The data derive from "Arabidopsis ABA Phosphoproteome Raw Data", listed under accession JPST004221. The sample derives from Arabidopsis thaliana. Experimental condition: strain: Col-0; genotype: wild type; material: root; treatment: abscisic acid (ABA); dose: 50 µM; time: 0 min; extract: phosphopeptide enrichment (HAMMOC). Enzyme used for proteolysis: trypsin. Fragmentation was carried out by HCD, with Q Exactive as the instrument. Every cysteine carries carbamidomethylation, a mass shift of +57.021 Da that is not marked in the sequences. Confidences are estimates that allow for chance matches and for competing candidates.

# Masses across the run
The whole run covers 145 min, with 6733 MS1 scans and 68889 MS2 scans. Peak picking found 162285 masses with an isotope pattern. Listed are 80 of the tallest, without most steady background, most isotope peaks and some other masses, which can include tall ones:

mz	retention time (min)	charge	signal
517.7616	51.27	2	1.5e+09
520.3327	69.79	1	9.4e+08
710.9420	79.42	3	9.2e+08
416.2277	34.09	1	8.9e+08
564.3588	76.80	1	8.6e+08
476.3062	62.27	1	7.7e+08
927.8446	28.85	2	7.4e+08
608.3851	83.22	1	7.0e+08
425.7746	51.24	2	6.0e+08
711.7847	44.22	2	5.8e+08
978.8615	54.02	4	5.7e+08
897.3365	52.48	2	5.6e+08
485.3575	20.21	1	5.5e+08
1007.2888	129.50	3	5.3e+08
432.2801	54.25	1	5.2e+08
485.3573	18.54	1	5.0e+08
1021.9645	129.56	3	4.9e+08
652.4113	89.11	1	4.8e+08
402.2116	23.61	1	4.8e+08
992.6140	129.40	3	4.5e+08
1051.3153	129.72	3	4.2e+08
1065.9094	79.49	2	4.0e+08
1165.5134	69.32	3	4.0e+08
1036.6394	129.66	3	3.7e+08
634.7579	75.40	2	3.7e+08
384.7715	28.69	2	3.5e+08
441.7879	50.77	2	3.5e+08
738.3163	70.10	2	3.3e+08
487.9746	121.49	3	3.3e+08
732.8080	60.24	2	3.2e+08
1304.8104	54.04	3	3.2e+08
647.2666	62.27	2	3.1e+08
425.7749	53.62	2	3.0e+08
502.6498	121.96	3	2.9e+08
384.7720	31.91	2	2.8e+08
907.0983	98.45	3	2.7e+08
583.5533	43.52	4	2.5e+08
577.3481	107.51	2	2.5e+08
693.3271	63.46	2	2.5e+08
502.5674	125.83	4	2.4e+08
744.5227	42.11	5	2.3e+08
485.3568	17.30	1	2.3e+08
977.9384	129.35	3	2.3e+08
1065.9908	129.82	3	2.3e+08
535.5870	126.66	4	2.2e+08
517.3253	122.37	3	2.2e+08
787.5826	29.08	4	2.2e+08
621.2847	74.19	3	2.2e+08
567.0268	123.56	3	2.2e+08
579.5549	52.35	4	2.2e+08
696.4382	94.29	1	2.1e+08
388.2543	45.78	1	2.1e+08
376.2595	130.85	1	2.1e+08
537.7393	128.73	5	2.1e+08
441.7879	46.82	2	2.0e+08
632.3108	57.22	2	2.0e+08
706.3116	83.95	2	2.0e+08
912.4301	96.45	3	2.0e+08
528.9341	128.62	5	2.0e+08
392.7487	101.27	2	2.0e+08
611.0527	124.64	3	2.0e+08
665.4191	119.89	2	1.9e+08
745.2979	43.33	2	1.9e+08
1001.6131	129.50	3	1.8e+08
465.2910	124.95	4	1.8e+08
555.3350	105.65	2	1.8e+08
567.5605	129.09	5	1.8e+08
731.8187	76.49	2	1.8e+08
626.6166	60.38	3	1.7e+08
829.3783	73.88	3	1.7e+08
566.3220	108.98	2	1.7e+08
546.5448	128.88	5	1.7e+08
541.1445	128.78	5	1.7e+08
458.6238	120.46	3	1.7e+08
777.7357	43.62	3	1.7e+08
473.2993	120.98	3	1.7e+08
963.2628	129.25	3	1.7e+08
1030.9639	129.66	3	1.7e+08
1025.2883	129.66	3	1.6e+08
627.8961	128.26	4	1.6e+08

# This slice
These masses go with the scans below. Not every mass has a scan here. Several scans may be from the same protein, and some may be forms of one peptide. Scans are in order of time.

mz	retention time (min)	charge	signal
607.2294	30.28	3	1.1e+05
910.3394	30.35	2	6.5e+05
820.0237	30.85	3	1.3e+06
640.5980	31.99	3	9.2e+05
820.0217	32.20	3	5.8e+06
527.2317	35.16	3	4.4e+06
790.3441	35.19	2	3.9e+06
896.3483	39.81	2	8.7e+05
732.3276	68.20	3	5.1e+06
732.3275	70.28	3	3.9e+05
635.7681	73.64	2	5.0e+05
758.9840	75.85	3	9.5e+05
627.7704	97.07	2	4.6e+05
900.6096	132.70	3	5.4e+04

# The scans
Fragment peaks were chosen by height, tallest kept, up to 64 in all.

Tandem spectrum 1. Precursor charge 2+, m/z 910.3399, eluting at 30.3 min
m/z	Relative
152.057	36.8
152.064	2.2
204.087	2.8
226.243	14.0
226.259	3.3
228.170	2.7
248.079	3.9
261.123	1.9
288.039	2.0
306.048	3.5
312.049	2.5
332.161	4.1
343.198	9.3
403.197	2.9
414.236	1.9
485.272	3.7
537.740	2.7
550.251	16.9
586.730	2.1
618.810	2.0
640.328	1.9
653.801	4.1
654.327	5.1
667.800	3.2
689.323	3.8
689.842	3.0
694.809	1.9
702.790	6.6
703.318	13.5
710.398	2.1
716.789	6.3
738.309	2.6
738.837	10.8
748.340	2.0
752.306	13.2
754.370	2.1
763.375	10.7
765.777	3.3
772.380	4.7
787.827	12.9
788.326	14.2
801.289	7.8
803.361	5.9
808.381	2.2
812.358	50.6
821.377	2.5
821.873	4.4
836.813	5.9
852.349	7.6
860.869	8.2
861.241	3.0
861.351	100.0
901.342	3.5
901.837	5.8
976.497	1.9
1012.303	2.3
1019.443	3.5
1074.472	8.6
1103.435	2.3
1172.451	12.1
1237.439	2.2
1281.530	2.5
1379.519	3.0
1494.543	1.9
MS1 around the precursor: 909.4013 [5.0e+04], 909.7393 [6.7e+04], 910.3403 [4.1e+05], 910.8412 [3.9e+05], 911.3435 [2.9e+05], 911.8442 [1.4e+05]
ID: KVDAAS[+79.9663]RS[+79.9663]QS[+79.9663]PYAAE
Match confidence: 99%
Interpreted peaks:
228.170,b2
261.123,PY internal
332.161,PYA internal
343.198,b3
403.197,PYAA internal
414.236,b4
485.272,b5
550.251,y5
586.730,b10-H3PO4++
710.398,b7-H3PO4
716.789,b12-H3PO4++
752.306,b13-H3PO4++
765.777,b12++
787.827,b14-H3PO4++
788.326,b14-H3PO4++ isotope
801.289,b13++
808.381,b7
836.813,b14++
861.351,prec-H3PO4++
901.342,prec-H2O++
901.837,prec-NH3++
1012.303,y8
1103.435,b9
1172.451,b10-H3PO4
1237.439,y10-H3PO4
1379.519,y12-H3PO4
1494.543,y13-H3PO4

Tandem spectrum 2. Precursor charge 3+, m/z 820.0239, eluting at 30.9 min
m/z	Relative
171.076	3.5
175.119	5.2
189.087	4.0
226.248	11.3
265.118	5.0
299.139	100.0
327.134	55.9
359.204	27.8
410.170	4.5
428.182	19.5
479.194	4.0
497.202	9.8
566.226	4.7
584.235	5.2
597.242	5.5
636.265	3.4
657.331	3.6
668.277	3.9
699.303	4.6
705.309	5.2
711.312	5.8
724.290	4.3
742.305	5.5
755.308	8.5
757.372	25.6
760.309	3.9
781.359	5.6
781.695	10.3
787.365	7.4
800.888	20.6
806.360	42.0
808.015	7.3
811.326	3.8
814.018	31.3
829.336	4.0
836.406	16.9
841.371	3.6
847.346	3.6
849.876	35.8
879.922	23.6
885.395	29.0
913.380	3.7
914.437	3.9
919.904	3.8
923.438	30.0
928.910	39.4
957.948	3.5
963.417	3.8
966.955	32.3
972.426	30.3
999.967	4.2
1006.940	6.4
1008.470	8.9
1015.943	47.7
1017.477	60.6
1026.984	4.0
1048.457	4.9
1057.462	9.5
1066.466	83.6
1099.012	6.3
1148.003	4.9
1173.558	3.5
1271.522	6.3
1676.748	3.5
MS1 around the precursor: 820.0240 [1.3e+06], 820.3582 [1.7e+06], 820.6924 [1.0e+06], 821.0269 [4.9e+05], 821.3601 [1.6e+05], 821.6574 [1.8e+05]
ID: YYTSSSASPSRPSSSSASAAS[+79.9663]PSR
Match confidence: 98%
Interpreted peaks:
171.076,TS-H2O internal
175.119,y1
189.087,TS internal
265.118,YT internal
299.139,a2
327.134,b2
359.204,y3
410.170,b3-H2O
428.182,b3
497.202,b4-H2O
584.235,b5-H2O
597.242,y5
636.265,y13++
657.331,y7-H3PO4
668.277,y6
705.309,y14-H2O++
711.312,y22+++
742.305,b7-H2O
755.308,y7
757.372,y16-H3PO4++
760.309,b7
787.365,prec-H3PO4+++
800.888,y17-H3PO4++
806.360,y16++
814.018,prec-H2O+++
829.336,b8-H2O
836.406,y18-H3PO4++
847.346,b8
849.876,y17++
879.922,y19-H3PO4++
885.395,y18++
913.380,y9
919.904,y19-H2O++
923.438,y20-H3PO4++
928.910,y19++
963.417,y20-H2O++
966.955,y21-H3PO4++
972.426,y20++
1006.940,y21-H2O++
1015.943,y21++
1017.477,y22-H3PO4++
1057.462,y22-H2O++
1066.466,y22++
1099.012,y23-H3PO4++
1148.003,y23++
1173.558,y13-H3PO4
1271.522,y13

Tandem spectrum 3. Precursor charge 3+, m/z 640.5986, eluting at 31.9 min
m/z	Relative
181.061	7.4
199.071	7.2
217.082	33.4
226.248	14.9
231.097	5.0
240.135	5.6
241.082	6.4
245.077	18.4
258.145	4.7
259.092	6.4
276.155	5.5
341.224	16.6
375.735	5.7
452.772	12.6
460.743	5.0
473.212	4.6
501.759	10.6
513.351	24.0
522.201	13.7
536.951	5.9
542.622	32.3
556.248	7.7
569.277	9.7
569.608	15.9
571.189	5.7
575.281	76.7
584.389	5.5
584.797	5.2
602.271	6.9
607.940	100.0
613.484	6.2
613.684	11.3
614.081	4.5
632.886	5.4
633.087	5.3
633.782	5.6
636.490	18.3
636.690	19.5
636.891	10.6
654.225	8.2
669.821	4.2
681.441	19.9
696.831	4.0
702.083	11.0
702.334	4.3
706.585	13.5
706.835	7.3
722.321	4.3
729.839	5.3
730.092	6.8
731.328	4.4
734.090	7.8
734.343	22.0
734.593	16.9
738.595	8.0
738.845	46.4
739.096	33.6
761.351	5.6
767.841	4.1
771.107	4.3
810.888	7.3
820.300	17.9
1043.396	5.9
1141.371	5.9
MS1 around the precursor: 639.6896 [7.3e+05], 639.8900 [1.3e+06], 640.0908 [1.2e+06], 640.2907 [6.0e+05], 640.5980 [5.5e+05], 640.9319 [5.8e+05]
ID: SNERS[+79.9663]PS[+79.9663]PGS[+79.9663]PAPLRK
Match confidence: 70%
Competing matches: S[+79.9663]NERSPS[+79.9663]PGS[+79.9663]PAPLRK (15%)
These differ only in where the modification sits.
Interpreted peaks (top candidate):
341.224,y6++
375.735,y7-H3PO4++
452.772,y9-H3PO4++
501.759,y9++
513.351,y4
556.248,b5-H3PO4
571.189,b10-H3PO4++
584.389,y5
584.797,y11-H3PO4++
607.940,prec-H3PO4+++
633.782,y11++
654.225,b5
681.441,y6
820.300,b7-H3PO4
1141.371,b10-H3PO4

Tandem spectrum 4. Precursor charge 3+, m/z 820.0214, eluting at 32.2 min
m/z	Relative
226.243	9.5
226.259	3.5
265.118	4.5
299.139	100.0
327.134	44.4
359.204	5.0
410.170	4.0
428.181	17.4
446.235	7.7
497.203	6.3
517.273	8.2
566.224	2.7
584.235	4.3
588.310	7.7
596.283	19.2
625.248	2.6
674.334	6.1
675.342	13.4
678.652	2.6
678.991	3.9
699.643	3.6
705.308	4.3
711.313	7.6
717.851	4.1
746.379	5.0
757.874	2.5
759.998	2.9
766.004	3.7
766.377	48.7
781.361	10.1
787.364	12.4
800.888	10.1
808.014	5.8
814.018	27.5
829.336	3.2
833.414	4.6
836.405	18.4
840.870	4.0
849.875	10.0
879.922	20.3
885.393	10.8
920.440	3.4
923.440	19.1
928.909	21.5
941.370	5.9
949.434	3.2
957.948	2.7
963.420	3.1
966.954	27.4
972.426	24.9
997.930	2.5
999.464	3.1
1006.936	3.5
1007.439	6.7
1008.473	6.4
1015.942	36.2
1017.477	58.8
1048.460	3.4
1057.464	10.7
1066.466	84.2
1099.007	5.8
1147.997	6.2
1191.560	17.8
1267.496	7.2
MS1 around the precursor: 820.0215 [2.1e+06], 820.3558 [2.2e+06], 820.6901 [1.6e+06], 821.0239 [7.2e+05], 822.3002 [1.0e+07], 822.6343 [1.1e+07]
Same precursor as scan 2. A modification may sit on another residue here, which would move the fragments between the two sites. The peaks in common include scan 2's y17++, y18++, y19++, y20++, y21++, y22++, y22+++ and y23++.
ID: YYTSSSAS[+79.9663]PSRPSSSSASAASPSR
Match confidence: 99%
Interpreted peaks:
265.118,YT internal
299.139,a2
327.134,b2
359.204,y3
410.170,b3-H2O
428.181,b3
446.235,y4
497.203,b4-H2O
517.273,y5
584.235,b5-H2O
588.310,y6
596.283,y13++
625.248,b11-H2O++
674.334,y14++
675.342,y7
711.313,y22+++
717.851,y15++
746.379,y8
766.377,y16++
787.364,prec-H3PO4+++
800.888,y17-H3PO4++
814.018,prec-H2O+++
829.336,b8-H3PO4
833.414,y9
836.405,y18-H3PO4++
840.870,y17-H2O++
849.875,y17++
879.922,y19-H3PO4++
885.393,y18++
920.440,y10
923.440,y20-H3PO4++
928.909,y19++
963.420,y20-H2O++
966.954,y21-H3PO4++
972.426,y20++
1006.936,y21-H2O++
1007.439,y21-H2O++ isotope
1015.942,y21++
1017.477,y22-H3PO4++
1057.464,y22-H2O++
1066.466,y22++
1099.007,y23-H3PO4++
1147.997,y23++
1191.560,y13
1267.496,b11

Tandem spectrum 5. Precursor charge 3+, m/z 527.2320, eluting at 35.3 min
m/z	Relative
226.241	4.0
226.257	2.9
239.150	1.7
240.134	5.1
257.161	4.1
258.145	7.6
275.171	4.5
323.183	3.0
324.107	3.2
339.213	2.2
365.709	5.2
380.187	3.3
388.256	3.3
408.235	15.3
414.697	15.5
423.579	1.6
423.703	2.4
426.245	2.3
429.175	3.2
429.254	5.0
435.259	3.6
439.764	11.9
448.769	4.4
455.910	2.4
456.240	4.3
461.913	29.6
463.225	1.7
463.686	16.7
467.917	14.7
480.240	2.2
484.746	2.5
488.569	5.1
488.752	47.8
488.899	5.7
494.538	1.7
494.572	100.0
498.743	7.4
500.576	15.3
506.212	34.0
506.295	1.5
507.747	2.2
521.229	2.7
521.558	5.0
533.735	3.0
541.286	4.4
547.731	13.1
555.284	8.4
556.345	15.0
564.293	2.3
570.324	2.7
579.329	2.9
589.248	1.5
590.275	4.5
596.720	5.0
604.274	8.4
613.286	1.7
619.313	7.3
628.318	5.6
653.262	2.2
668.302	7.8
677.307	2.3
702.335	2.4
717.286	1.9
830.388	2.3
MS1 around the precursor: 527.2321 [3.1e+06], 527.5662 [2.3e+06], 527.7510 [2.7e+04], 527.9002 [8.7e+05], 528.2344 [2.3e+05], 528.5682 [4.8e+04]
ID: RS[+79.9663]LS[+79.9663]PRS[+79.9663]PALQK
Match confidence: 99%
Interpreted peaks:
257.161,y2-H2O
258.145,y2-NH3
275.171,y2
324.107,b2
339.213,b3-H3PO4
380.187,b6-H3PO4++
388.256,y3
429.175,b6++
439.764,y8-H3PO4++
463.686,b7-H3PO4++
480.240,y8-NH3++
488.752,y8++
494.572,prec-H3PO4+++
506.212,b4-H3PO4
521.229,prec-H2O+++
521.558,prec-NH3+++
547.731,b9-H3PO4++
556.345,y5
589.248,PRS[+79.9663]PA internal
596.720,b9++
604.274,b10-H3PO4++
653.262,b10++
668.302,b11-H3PO4++
702.335,PRS[+79.9663]PAL internal
717.286,b11++

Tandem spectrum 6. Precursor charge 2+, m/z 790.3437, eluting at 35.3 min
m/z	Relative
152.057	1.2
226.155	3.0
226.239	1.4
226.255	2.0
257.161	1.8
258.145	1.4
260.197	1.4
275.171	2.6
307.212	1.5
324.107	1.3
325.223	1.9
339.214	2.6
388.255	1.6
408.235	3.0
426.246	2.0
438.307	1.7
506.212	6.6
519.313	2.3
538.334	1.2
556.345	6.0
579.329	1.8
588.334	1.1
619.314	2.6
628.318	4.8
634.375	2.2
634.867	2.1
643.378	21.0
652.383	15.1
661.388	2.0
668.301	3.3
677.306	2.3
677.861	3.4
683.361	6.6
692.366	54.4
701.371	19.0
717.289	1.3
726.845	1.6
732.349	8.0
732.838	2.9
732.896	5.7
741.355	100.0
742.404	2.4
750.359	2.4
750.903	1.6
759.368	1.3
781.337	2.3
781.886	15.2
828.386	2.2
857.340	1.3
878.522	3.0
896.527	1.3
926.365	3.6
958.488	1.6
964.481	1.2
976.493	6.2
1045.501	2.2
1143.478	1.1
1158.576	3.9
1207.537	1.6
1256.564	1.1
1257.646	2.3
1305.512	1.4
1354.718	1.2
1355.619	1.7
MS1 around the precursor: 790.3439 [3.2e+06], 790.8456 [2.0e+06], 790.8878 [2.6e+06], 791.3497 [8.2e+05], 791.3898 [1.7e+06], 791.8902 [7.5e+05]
The same neutral mass as scan 5, at another charge and at about the same time. The peaks in common include scan 5's b2, b11++, y2, y3 and y5.
ID: RS[+79.9663]LS[+79.9663]PRS[+79.9663]PALQK
Match confidence: 95%
Interpreted peaks:
257.161,y2-H2O
258.145,y2-NH3
275.171,y2
324.107,b2
339.214,b3-H3PO4
388.255,y3
506.212,b4-H3PO4
556.345,y5
668.301,b11-H3PO4++
717.289,b11++
741.355,prec-H3PO4++
759.368,b6-H3PO4
781.337,prec-H2O++
857.340,b6
878.522,y8-H3PO4
926.365,b7-H3PO4
958.488,y8-H2O
976.493,y8
1207.537,b10-H3PO4
1256.564,y10
1305.512,b10

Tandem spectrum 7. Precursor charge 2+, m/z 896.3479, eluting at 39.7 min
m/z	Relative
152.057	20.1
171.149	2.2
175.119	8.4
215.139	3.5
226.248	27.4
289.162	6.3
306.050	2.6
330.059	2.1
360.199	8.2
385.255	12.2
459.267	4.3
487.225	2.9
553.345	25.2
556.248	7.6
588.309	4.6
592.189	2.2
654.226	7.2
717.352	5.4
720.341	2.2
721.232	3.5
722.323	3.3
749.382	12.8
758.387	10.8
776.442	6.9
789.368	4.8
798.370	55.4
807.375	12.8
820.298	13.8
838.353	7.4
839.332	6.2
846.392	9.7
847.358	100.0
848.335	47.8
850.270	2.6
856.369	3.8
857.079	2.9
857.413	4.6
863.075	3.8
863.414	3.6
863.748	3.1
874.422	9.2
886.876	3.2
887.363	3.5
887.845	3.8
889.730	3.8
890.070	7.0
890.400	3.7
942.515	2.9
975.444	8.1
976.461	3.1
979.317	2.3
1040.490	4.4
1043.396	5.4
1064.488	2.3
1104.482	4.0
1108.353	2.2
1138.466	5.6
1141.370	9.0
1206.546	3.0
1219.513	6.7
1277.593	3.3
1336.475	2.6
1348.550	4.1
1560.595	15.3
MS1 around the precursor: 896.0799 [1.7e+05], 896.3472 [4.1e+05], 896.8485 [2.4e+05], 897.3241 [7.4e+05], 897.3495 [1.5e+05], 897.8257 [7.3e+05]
ID: SNERS[+79.9663]PS[+79.9663]PGS[+79.9663]PAPLR
Match confidence: 98%
Interpreted peaks:
175.119,y1
385.255,y3
487.225,b4
553.345,y5
556.248,b5-H3PO4
654.226,b5
720.341,y6
776.442,y8-H3PO4
820.298,b7-H3PO4
847.358,prec-H3PO4++
874.422,y8
1040.490,y10-H3PO4
1138.466,y10
1141.370,b10-H3PO4

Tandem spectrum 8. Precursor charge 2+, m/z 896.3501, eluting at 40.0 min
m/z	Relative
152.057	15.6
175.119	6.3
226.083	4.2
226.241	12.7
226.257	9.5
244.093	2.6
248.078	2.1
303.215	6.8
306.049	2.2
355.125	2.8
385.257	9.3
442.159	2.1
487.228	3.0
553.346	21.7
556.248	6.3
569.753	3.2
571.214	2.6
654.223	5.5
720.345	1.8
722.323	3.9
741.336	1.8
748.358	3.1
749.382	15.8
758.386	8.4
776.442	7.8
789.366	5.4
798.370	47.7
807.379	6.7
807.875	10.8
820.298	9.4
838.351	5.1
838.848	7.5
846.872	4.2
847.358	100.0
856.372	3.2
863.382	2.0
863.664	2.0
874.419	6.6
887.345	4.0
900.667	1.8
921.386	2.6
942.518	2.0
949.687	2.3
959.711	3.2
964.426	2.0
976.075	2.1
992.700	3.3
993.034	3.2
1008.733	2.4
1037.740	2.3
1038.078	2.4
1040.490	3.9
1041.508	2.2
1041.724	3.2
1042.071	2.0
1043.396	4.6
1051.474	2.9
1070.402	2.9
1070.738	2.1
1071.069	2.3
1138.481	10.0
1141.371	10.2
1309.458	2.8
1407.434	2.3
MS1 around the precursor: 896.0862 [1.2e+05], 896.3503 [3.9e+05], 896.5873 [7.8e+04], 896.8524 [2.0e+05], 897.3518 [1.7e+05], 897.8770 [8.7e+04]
Same precursor as scan 7 and at about the same time. Recurring here: that scan's b4, b5, y1, y3, y5, y6 and y8.
ID: SNERS[+79.9663]PS[+79.9663]PGS[+79.9663]PAPLR
Match confidence: 98%
Interpreted peaks:
175.119,y1
226.083,NE-H2O internal
244.093,NE internal
385.257,y3
487.228,b4
553.346,y5
556.248,b5-H3PO4
654.223,b5
720.345,y6
776.442,y8-H3PO4
820.298,b7-H3PO4
847.358,prec-H3PO4++
874.419,y8
887.345,prec-H2O++
1040.490,y10-H3PO4
1141.371,b10-H3PO4
1309.458,b12-H3PO4
1407.434,b12

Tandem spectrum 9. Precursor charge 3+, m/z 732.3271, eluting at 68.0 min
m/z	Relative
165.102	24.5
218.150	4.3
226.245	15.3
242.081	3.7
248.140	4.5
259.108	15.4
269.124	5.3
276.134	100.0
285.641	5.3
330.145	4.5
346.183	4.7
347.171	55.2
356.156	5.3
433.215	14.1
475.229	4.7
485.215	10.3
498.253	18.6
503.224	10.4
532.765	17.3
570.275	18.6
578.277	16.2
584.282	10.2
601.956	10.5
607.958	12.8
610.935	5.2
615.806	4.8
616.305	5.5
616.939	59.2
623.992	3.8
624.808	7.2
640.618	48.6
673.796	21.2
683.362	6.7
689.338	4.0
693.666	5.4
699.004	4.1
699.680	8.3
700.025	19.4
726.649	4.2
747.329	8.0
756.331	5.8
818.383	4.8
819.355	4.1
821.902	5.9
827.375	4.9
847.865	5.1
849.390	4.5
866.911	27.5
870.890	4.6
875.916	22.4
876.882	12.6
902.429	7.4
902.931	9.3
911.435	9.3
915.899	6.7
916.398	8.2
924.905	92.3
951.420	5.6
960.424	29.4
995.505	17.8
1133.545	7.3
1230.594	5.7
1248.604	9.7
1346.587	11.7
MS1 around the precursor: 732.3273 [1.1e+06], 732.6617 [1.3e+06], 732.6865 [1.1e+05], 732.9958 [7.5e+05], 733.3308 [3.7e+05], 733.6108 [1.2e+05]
ID: FQAPGGGSFPSS[+79.9663]PSQIHSGGGR
Match confidence: 95%
Interpreted peaks:
248.140,a2
259.108,b2-NH3
269.124,PGGG internal
276.134,b2
285.641,y6++
330.145,b3-NH3
346.183,y4
347.171,b3
356.156,PGGGS internal
433.215,y5
498.253,y10++
503.224,PGGGSF internal
532.765,y11-H3PO4++
570.275,y6
616.939,y19+++
624.808,y13-H3PO4++
640.618,y20+++
673.796,y13++
683.362,y7
726.649,prec-NH3+++
747.329,y14++
819.355,y16++
847.865,y17++
849.390,b9
875.916,y19-H3PO4++
911.435,y20-H3PO4++
915.899,y19-H2O++
916.398,b18-H2O++
924.905,y19++
951.420,y20-H2O++
960.424,y20++
995.505,y10
1248.604,y13-H3PO4
1346.587,y13

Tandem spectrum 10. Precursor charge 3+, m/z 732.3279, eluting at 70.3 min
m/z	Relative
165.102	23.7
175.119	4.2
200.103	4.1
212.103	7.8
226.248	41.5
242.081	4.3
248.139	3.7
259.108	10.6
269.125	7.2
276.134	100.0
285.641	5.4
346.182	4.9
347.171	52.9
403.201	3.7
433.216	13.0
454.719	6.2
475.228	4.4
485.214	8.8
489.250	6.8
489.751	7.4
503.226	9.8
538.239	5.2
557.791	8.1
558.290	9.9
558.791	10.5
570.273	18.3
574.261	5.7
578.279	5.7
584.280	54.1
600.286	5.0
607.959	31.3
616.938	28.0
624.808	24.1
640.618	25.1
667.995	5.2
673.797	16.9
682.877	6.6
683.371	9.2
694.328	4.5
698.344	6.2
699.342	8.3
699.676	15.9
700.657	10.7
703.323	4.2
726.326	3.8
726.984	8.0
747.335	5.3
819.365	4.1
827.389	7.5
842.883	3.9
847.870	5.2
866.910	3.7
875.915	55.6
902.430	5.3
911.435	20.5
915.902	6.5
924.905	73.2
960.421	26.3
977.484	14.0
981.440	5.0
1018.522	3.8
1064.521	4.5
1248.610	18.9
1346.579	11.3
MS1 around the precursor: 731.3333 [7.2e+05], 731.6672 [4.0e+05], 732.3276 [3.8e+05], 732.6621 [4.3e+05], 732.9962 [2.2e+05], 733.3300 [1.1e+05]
Same precursor as scan 9, but 2 min later. A modification may sit on another residue here, which would move the fragments between the two sites. Shared peaks include that scan's y13++, y14++, y16++, y17++, y19++, y19+++, y20++ and y20+++.
ID: FQAPGGGSFPSSPS[+79.9663]QIHSGGGR
Match confidence: 99%
Interpreted peaks:
175.119,y1
200.103,QA internal
212.103,PGG internal
248.139,a2
259.108,b2-NH3
269.125,PGGG internal
276.134,b2
285.641,y6++
346.182,y4
347.171,b3
433.216,y5
489.250,y10-H3PO4++
489.751,y10-H3PO4++ isotope
503.226,PGGGSF internal
538.239,y10++
570.273,y6
616.938,y19+++
624.808,y13-H3PO4++
640.618,y20+++
673.797,y13++
698.344,y14-H3PO4++
699.676,prec-H3PO4+++
726.326,prec-H2O+++
747.335,y14++
819.365,y16++
827.389,y18-H3PO4++
847.870,y17++
875.915,y19-H3PO4++
911.435,y20-H3PO4++
915.902,y19-H2O++
924.905,y19++
960.421,y20++
977.484,y10-H3PO4
1064.521,y11-H3PO4
1248.610,y13-H3PO4
1346.579,y13

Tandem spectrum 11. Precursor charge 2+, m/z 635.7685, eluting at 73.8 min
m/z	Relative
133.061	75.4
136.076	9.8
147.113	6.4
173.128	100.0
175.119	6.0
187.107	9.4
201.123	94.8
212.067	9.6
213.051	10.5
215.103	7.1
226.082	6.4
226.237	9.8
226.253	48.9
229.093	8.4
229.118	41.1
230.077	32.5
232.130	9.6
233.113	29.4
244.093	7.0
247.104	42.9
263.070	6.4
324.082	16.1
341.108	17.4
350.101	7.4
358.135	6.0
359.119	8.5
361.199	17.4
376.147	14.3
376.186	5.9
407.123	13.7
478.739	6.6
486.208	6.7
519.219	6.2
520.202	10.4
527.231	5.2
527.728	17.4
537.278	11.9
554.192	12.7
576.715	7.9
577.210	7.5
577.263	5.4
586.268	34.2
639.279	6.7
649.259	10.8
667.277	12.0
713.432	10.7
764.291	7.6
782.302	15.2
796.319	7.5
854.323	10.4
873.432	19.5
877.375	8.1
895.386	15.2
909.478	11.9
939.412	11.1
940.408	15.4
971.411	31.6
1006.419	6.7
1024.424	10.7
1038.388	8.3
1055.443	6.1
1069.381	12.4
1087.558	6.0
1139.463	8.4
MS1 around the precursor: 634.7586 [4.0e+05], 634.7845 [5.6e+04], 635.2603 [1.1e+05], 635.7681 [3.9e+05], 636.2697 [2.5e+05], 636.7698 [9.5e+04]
ID: DLFGSM[+15.9949]DIENN
Match confidence: 99%
Interpreted peaks:
133.061,y1
201.123,a2
229.093,y2-H2O
229.118,b2
230.077,y2-NH3
247.104,y2
350.101,SM[+15.9949]D internal
358.135,y3-H2O
359.119,y3-NH3
376.147,y3
376.186,b3
407.123,GSM[+15.9949]D internal
639.279,a6
649.259,b6-H2O
667.277,b6
764.291,b7-H2O
782.302,b7
877.375,b8-H2O
895.386,b8
1006.419,b9-H2O
1024.424,b9

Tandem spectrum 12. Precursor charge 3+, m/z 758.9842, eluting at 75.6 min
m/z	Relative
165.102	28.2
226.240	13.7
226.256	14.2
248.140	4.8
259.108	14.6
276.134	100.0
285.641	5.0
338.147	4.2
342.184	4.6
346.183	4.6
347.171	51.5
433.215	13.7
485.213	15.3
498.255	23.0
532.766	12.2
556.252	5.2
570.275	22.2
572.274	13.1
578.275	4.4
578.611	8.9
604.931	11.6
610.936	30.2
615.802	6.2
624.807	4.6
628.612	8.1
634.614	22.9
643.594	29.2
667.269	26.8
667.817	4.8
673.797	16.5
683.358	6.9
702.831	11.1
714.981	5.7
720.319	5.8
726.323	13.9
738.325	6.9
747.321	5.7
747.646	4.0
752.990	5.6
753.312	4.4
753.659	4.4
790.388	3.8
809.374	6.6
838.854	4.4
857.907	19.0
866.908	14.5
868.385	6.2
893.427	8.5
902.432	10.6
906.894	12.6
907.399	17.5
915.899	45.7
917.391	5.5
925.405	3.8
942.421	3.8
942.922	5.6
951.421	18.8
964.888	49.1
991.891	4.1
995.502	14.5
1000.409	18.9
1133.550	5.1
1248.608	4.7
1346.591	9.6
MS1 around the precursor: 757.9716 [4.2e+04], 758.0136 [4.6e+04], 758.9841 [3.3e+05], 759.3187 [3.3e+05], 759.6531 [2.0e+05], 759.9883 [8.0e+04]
Against scan 10, the neutral mass is about 79.97 Da heavier. Recurring here: that scan's b2, b3, y4, y5, y6, y6++, y13 and y13++. Moved by the same mass, divided by the ion's charge: scan 10's y19++ to 964.888, y19+++ to 643.594, y20++ to 1000.409, y20+++ to 667.269.
ID: FQAPGGGS[+79.9663]FPSS[+79.9663]PSQIHSGGGR
Match confidence: 98%
Interpreted peaks:
248.140,a2
259.108,b2-NH3
276.134,b2
285.641,y6++
342.184,y7++
346.183,y4
347.171,b3
433.215,y5
498.255,y10++
532.766,y11-H3PO4++
570.275,y6
624.807,y13-H3PO4++
643.594,y19+++
667.269,y20+++
673.797,y13++
683.358,y7
726.323,prec-H3PO4+++
738.325,y14-H2O++
753.312,prec-NH3+++
915.899,y19-H3PO4++
951.421,y20-H3PO4++
964.888,y19++
991.891,y20-NH3++
995.502,y10
1000.409,y20++
1248.608,y13-H3PO4
1346.591,y13

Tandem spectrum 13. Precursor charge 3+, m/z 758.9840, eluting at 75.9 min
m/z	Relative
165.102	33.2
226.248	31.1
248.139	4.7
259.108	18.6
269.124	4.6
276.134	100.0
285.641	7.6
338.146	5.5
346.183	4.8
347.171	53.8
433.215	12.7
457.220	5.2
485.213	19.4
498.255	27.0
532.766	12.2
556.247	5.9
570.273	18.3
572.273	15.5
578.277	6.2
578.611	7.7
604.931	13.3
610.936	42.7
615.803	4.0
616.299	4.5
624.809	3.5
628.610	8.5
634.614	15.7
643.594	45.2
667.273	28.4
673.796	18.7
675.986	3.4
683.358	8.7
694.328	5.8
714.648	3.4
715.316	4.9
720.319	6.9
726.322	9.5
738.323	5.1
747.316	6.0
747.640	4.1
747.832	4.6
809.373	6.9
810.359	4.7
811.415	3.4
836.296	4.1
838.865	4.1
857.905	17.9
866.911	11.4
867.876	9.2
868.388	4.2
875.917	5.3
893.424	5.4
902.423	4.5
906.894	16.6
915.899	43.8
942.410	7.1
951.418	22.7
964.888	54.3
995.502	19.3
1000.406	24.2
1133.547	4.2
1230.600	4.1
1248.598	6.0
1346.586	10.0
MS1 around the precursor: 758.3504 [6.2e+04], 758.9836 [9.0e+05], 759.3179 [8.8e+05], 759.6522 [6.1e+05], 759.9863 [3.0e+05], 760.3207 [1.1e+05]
Same precursor as scan 12 and at about the same time. Shared peaks include scan 12's y10, y10++, y13, y13++, y19++, y19+++, y20++ and y20+++.
ID: FQAPGGGS[+79.9663]FPSS[+79.9663]PSQIHSGGGR
Match confidence: 98%
Interpreted peaks:
248.139,a2
259.108,b2-NH3
269.124,PGGG internal
276.134,b2
285.641,y6++
346.183,y4
347.171,b3
433.215,y5
498.255,y10++
532.766,y11-H3PO4++
570.273,y6
624.809,y13-H3PO4++
643.594,y19+++
667.273,y20+++
673.796,y13++
683.358,y7
726.322,prec-H3PO4+++
738.323,y14-H2O++
810.359,y16-H3PO4++
811.415,y8
838.865,y17-H3PO4++
915.899,y19-H3PO4++
951.418,y20-H3PO4++
964.888,y19++
995.502,y10
1000.406,y20++
1248.598,y13-H3PO4
1346.586,y13

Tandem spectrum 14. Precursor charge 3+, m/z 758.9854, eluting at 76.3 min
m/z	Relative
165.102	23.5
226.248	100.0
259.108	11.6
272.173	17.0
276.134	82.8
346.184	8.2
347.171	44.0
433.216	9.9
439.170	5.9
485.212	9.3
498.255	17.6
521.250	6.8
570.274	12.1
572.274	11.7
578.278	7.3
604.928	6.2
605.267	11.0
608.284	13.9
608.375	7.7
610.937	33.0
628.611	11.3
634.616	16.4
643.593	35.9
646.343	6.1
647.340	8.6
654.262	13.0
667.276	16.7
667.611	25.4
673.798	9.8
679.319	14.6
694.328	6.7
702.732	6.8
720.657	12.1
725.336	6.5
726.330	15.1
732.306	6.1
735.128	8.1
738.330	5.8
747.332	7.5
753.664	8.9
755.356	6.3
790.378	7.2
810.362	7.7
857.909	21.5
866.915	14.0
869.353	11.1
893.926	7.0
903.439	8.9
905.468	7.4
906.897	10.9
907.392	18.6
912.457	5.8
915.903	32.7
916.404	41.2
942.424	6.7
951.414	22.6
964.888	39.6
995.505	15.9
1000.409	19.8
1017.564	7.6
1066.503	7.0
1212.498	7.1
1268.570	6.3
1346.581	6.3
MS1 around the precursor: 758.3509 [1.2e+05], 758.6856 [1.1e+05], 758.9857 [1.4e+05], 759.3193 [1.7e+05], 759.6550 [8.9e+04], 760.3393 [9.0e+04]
The same precursor as scan 12. Recurring here: that scan's y10, y10++, y13, y13++, y19++, y19+++, y20++ and y20+++.
ID: FQAPGGGS[+79.9663]FPSS[+79.9663]PSQIHSGGGR
Match confidence: 70%
Competing matches: FQAPGGGS[+79.9663]FPS[+79.9663]SPSQIHSGGGR (15%)
These differ only in where the modification sits.
Interpreted peaks (top candidate):
259.108,b2-NH3
276.134,b2
346.184,y4
347.171,b3
433.216,y5
498.255,y10++
570.274,y6
643.593,y19+++
667.276,y20+++
667.611,y20+++ isotope
673.798,y13++
726.330,prec-H3PO4+++
738.330,y14-H2O++
747.332,y14++
915.903,y19-H3PO4++
916.404,y19-H3PO4++ isotope
951.414,y20-H3PO4++
964.888,y19++
995.505,y10
1000.409,y20++
1346.581,y13

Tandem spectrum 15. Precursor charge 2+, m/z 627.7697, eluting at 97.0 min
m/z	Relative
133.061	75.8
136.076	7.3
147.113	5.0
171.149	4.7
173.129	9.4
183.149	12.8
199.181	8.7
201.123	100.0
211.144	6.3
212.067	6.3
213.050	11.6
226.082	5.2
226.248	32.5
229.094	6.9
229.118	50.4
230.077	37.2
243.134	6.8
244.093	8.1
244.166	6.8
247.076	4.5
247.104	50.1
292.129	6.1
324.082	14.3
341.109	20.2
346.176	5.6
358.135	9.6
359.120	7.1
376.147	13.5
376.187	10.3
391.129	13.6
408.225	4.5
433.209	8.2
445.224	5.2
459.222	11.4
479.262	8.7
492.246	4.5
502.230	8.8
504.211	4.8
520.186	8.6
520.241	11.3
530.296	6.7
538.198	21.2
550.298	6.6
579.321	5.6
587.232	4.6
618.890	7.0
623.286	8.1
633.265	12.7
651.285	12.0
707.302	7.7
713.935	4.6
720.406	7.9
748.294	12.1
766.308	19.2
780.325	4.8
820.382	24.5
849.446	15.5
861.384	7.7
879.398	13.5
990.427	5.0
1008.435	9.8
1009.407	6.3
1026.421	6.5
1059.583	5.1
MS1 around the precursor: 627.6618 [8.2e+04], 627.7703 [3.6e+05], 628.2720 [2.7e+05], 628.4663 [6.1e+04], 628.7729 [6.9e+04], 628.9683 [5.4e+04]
Compared with scan 11, the neutral mass is about 16.00 Da lighter. Recurring here: that scan's b2, b3, y1, y2 and y3. Shifted by that mass: that scan's b6 to 651.285, b7 to 766.308, b8 to 879.398, b9 to 1008.435.
ID: DLFGSMDIENN
Match confidence: 99%
Interpreted peaks:
133.061,y1
201.123,a2
226.082,EN-H2O internal
229.094,y2-H2O
229.118,b2
230.077,y2-NH3
243.134,IE internal
244.093,EN internal
247.076,MD internal
247.104,y2
292.129,FGS internal
358.135,y3-H2O
359.120,y3-NH3
376.147,y3
376.187,b3
391.129,GSMD internal
433.209,b4
492.246,a5
502.230,b5-H2O
520.241,b5
587.232,y5-NH3
623.286,a6
633.265,b6-H2O
651.285,b6
748.294,b7-H2O
766.308,b7
861.384,b8-H2O
879.398,b8
990.427,b9-H2O
1008.435,b9
1026.421,y9

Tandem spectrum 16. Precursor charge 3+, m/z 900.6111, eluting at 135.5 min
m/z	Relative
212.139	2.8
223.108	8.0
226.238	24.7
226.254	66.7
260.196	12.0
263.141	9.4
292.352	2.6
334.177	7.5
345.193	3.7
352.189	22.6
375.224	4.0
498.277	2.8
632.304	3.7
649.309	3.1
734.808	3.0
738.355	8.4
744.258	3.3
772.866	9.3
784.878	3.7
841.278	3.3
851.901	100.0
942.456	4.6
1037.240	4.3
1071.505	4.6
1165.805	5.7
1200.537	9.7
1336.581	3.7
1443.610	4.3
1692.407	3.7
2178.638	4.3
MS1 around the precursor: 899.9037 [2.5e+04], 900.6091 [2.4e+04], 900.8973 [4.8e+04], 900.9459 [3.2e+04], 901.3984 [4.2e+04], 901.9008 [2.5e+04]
ID: none found

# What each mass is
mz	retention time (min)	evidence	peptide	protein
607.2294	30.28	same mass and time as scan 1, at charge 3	KVDAAS[+79.9663]RS[+79.9663]QS[+79.9663]PYAAE	SC35
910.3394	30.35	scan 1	KVDAAS[+79.9663]RS[+79.9663]QS[+79.9663]PYAAE	SC35
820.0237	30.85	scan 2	YYTSSSASPSRPSSSSASAAS[+79.9663]PSR	FH7
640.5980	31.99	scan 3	SNERS[+79.9663]PS[+79.9663]PGS[+79.9663]PAPLRK (site uncertain)	SC35
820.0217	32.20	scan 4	YYTSSSAS[+79.9663]PSRPSSSSASAASPSR	FH7
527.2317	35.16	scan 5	RS[+79.9663]LS[+79.9663]PRS[+79.9663]PALQK	SC35
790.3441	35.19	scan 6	RS[+79.9663]LS[+79.9663]PRS[+79.9663]PALQK	SC35
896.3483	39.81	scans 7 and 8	SNERS[+79.9663]PS[+79.9663]PGS[+79.9663]PAPLR	SC35
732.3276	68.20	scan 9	FQAPGGGSFPSS[+79.9663]PSQIHSGGGR	FH7
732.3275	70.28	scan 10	FQAPGGGSFPSSPS[+79.9663]QIHSGGGR	FH7
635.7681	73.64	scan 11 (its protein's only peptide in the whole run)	DLFGSM[+15.9949]DIENN	RPC14 (rests on one peptide)
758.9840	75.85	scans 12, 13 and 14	FQAPGGGS[+79.9663]FPSS[+79.9663]PSQIHSGGGR	FH7
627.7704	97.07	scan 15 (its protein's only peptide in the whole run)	DLFGSMDIENN	RPC14 (rests on one peptide)
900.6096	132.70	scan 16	unassigned	-

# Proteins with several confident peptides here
- Scans 1, 3, 5, 6, 7 and 8: 4 peptides of Serine/arginine-rich splicing factor SC35 (SC35, Q9FMG4). These scans cover residues 250-261 and 274-303 of its 303 residues.
- Scans 2, 4, 9, 10, 12, 13 and 14: 2 peptides of Formin-like protein 7 (FH7, Q9XIE0). These scans cover residues 173-196 and 220-241 of its 929 residues.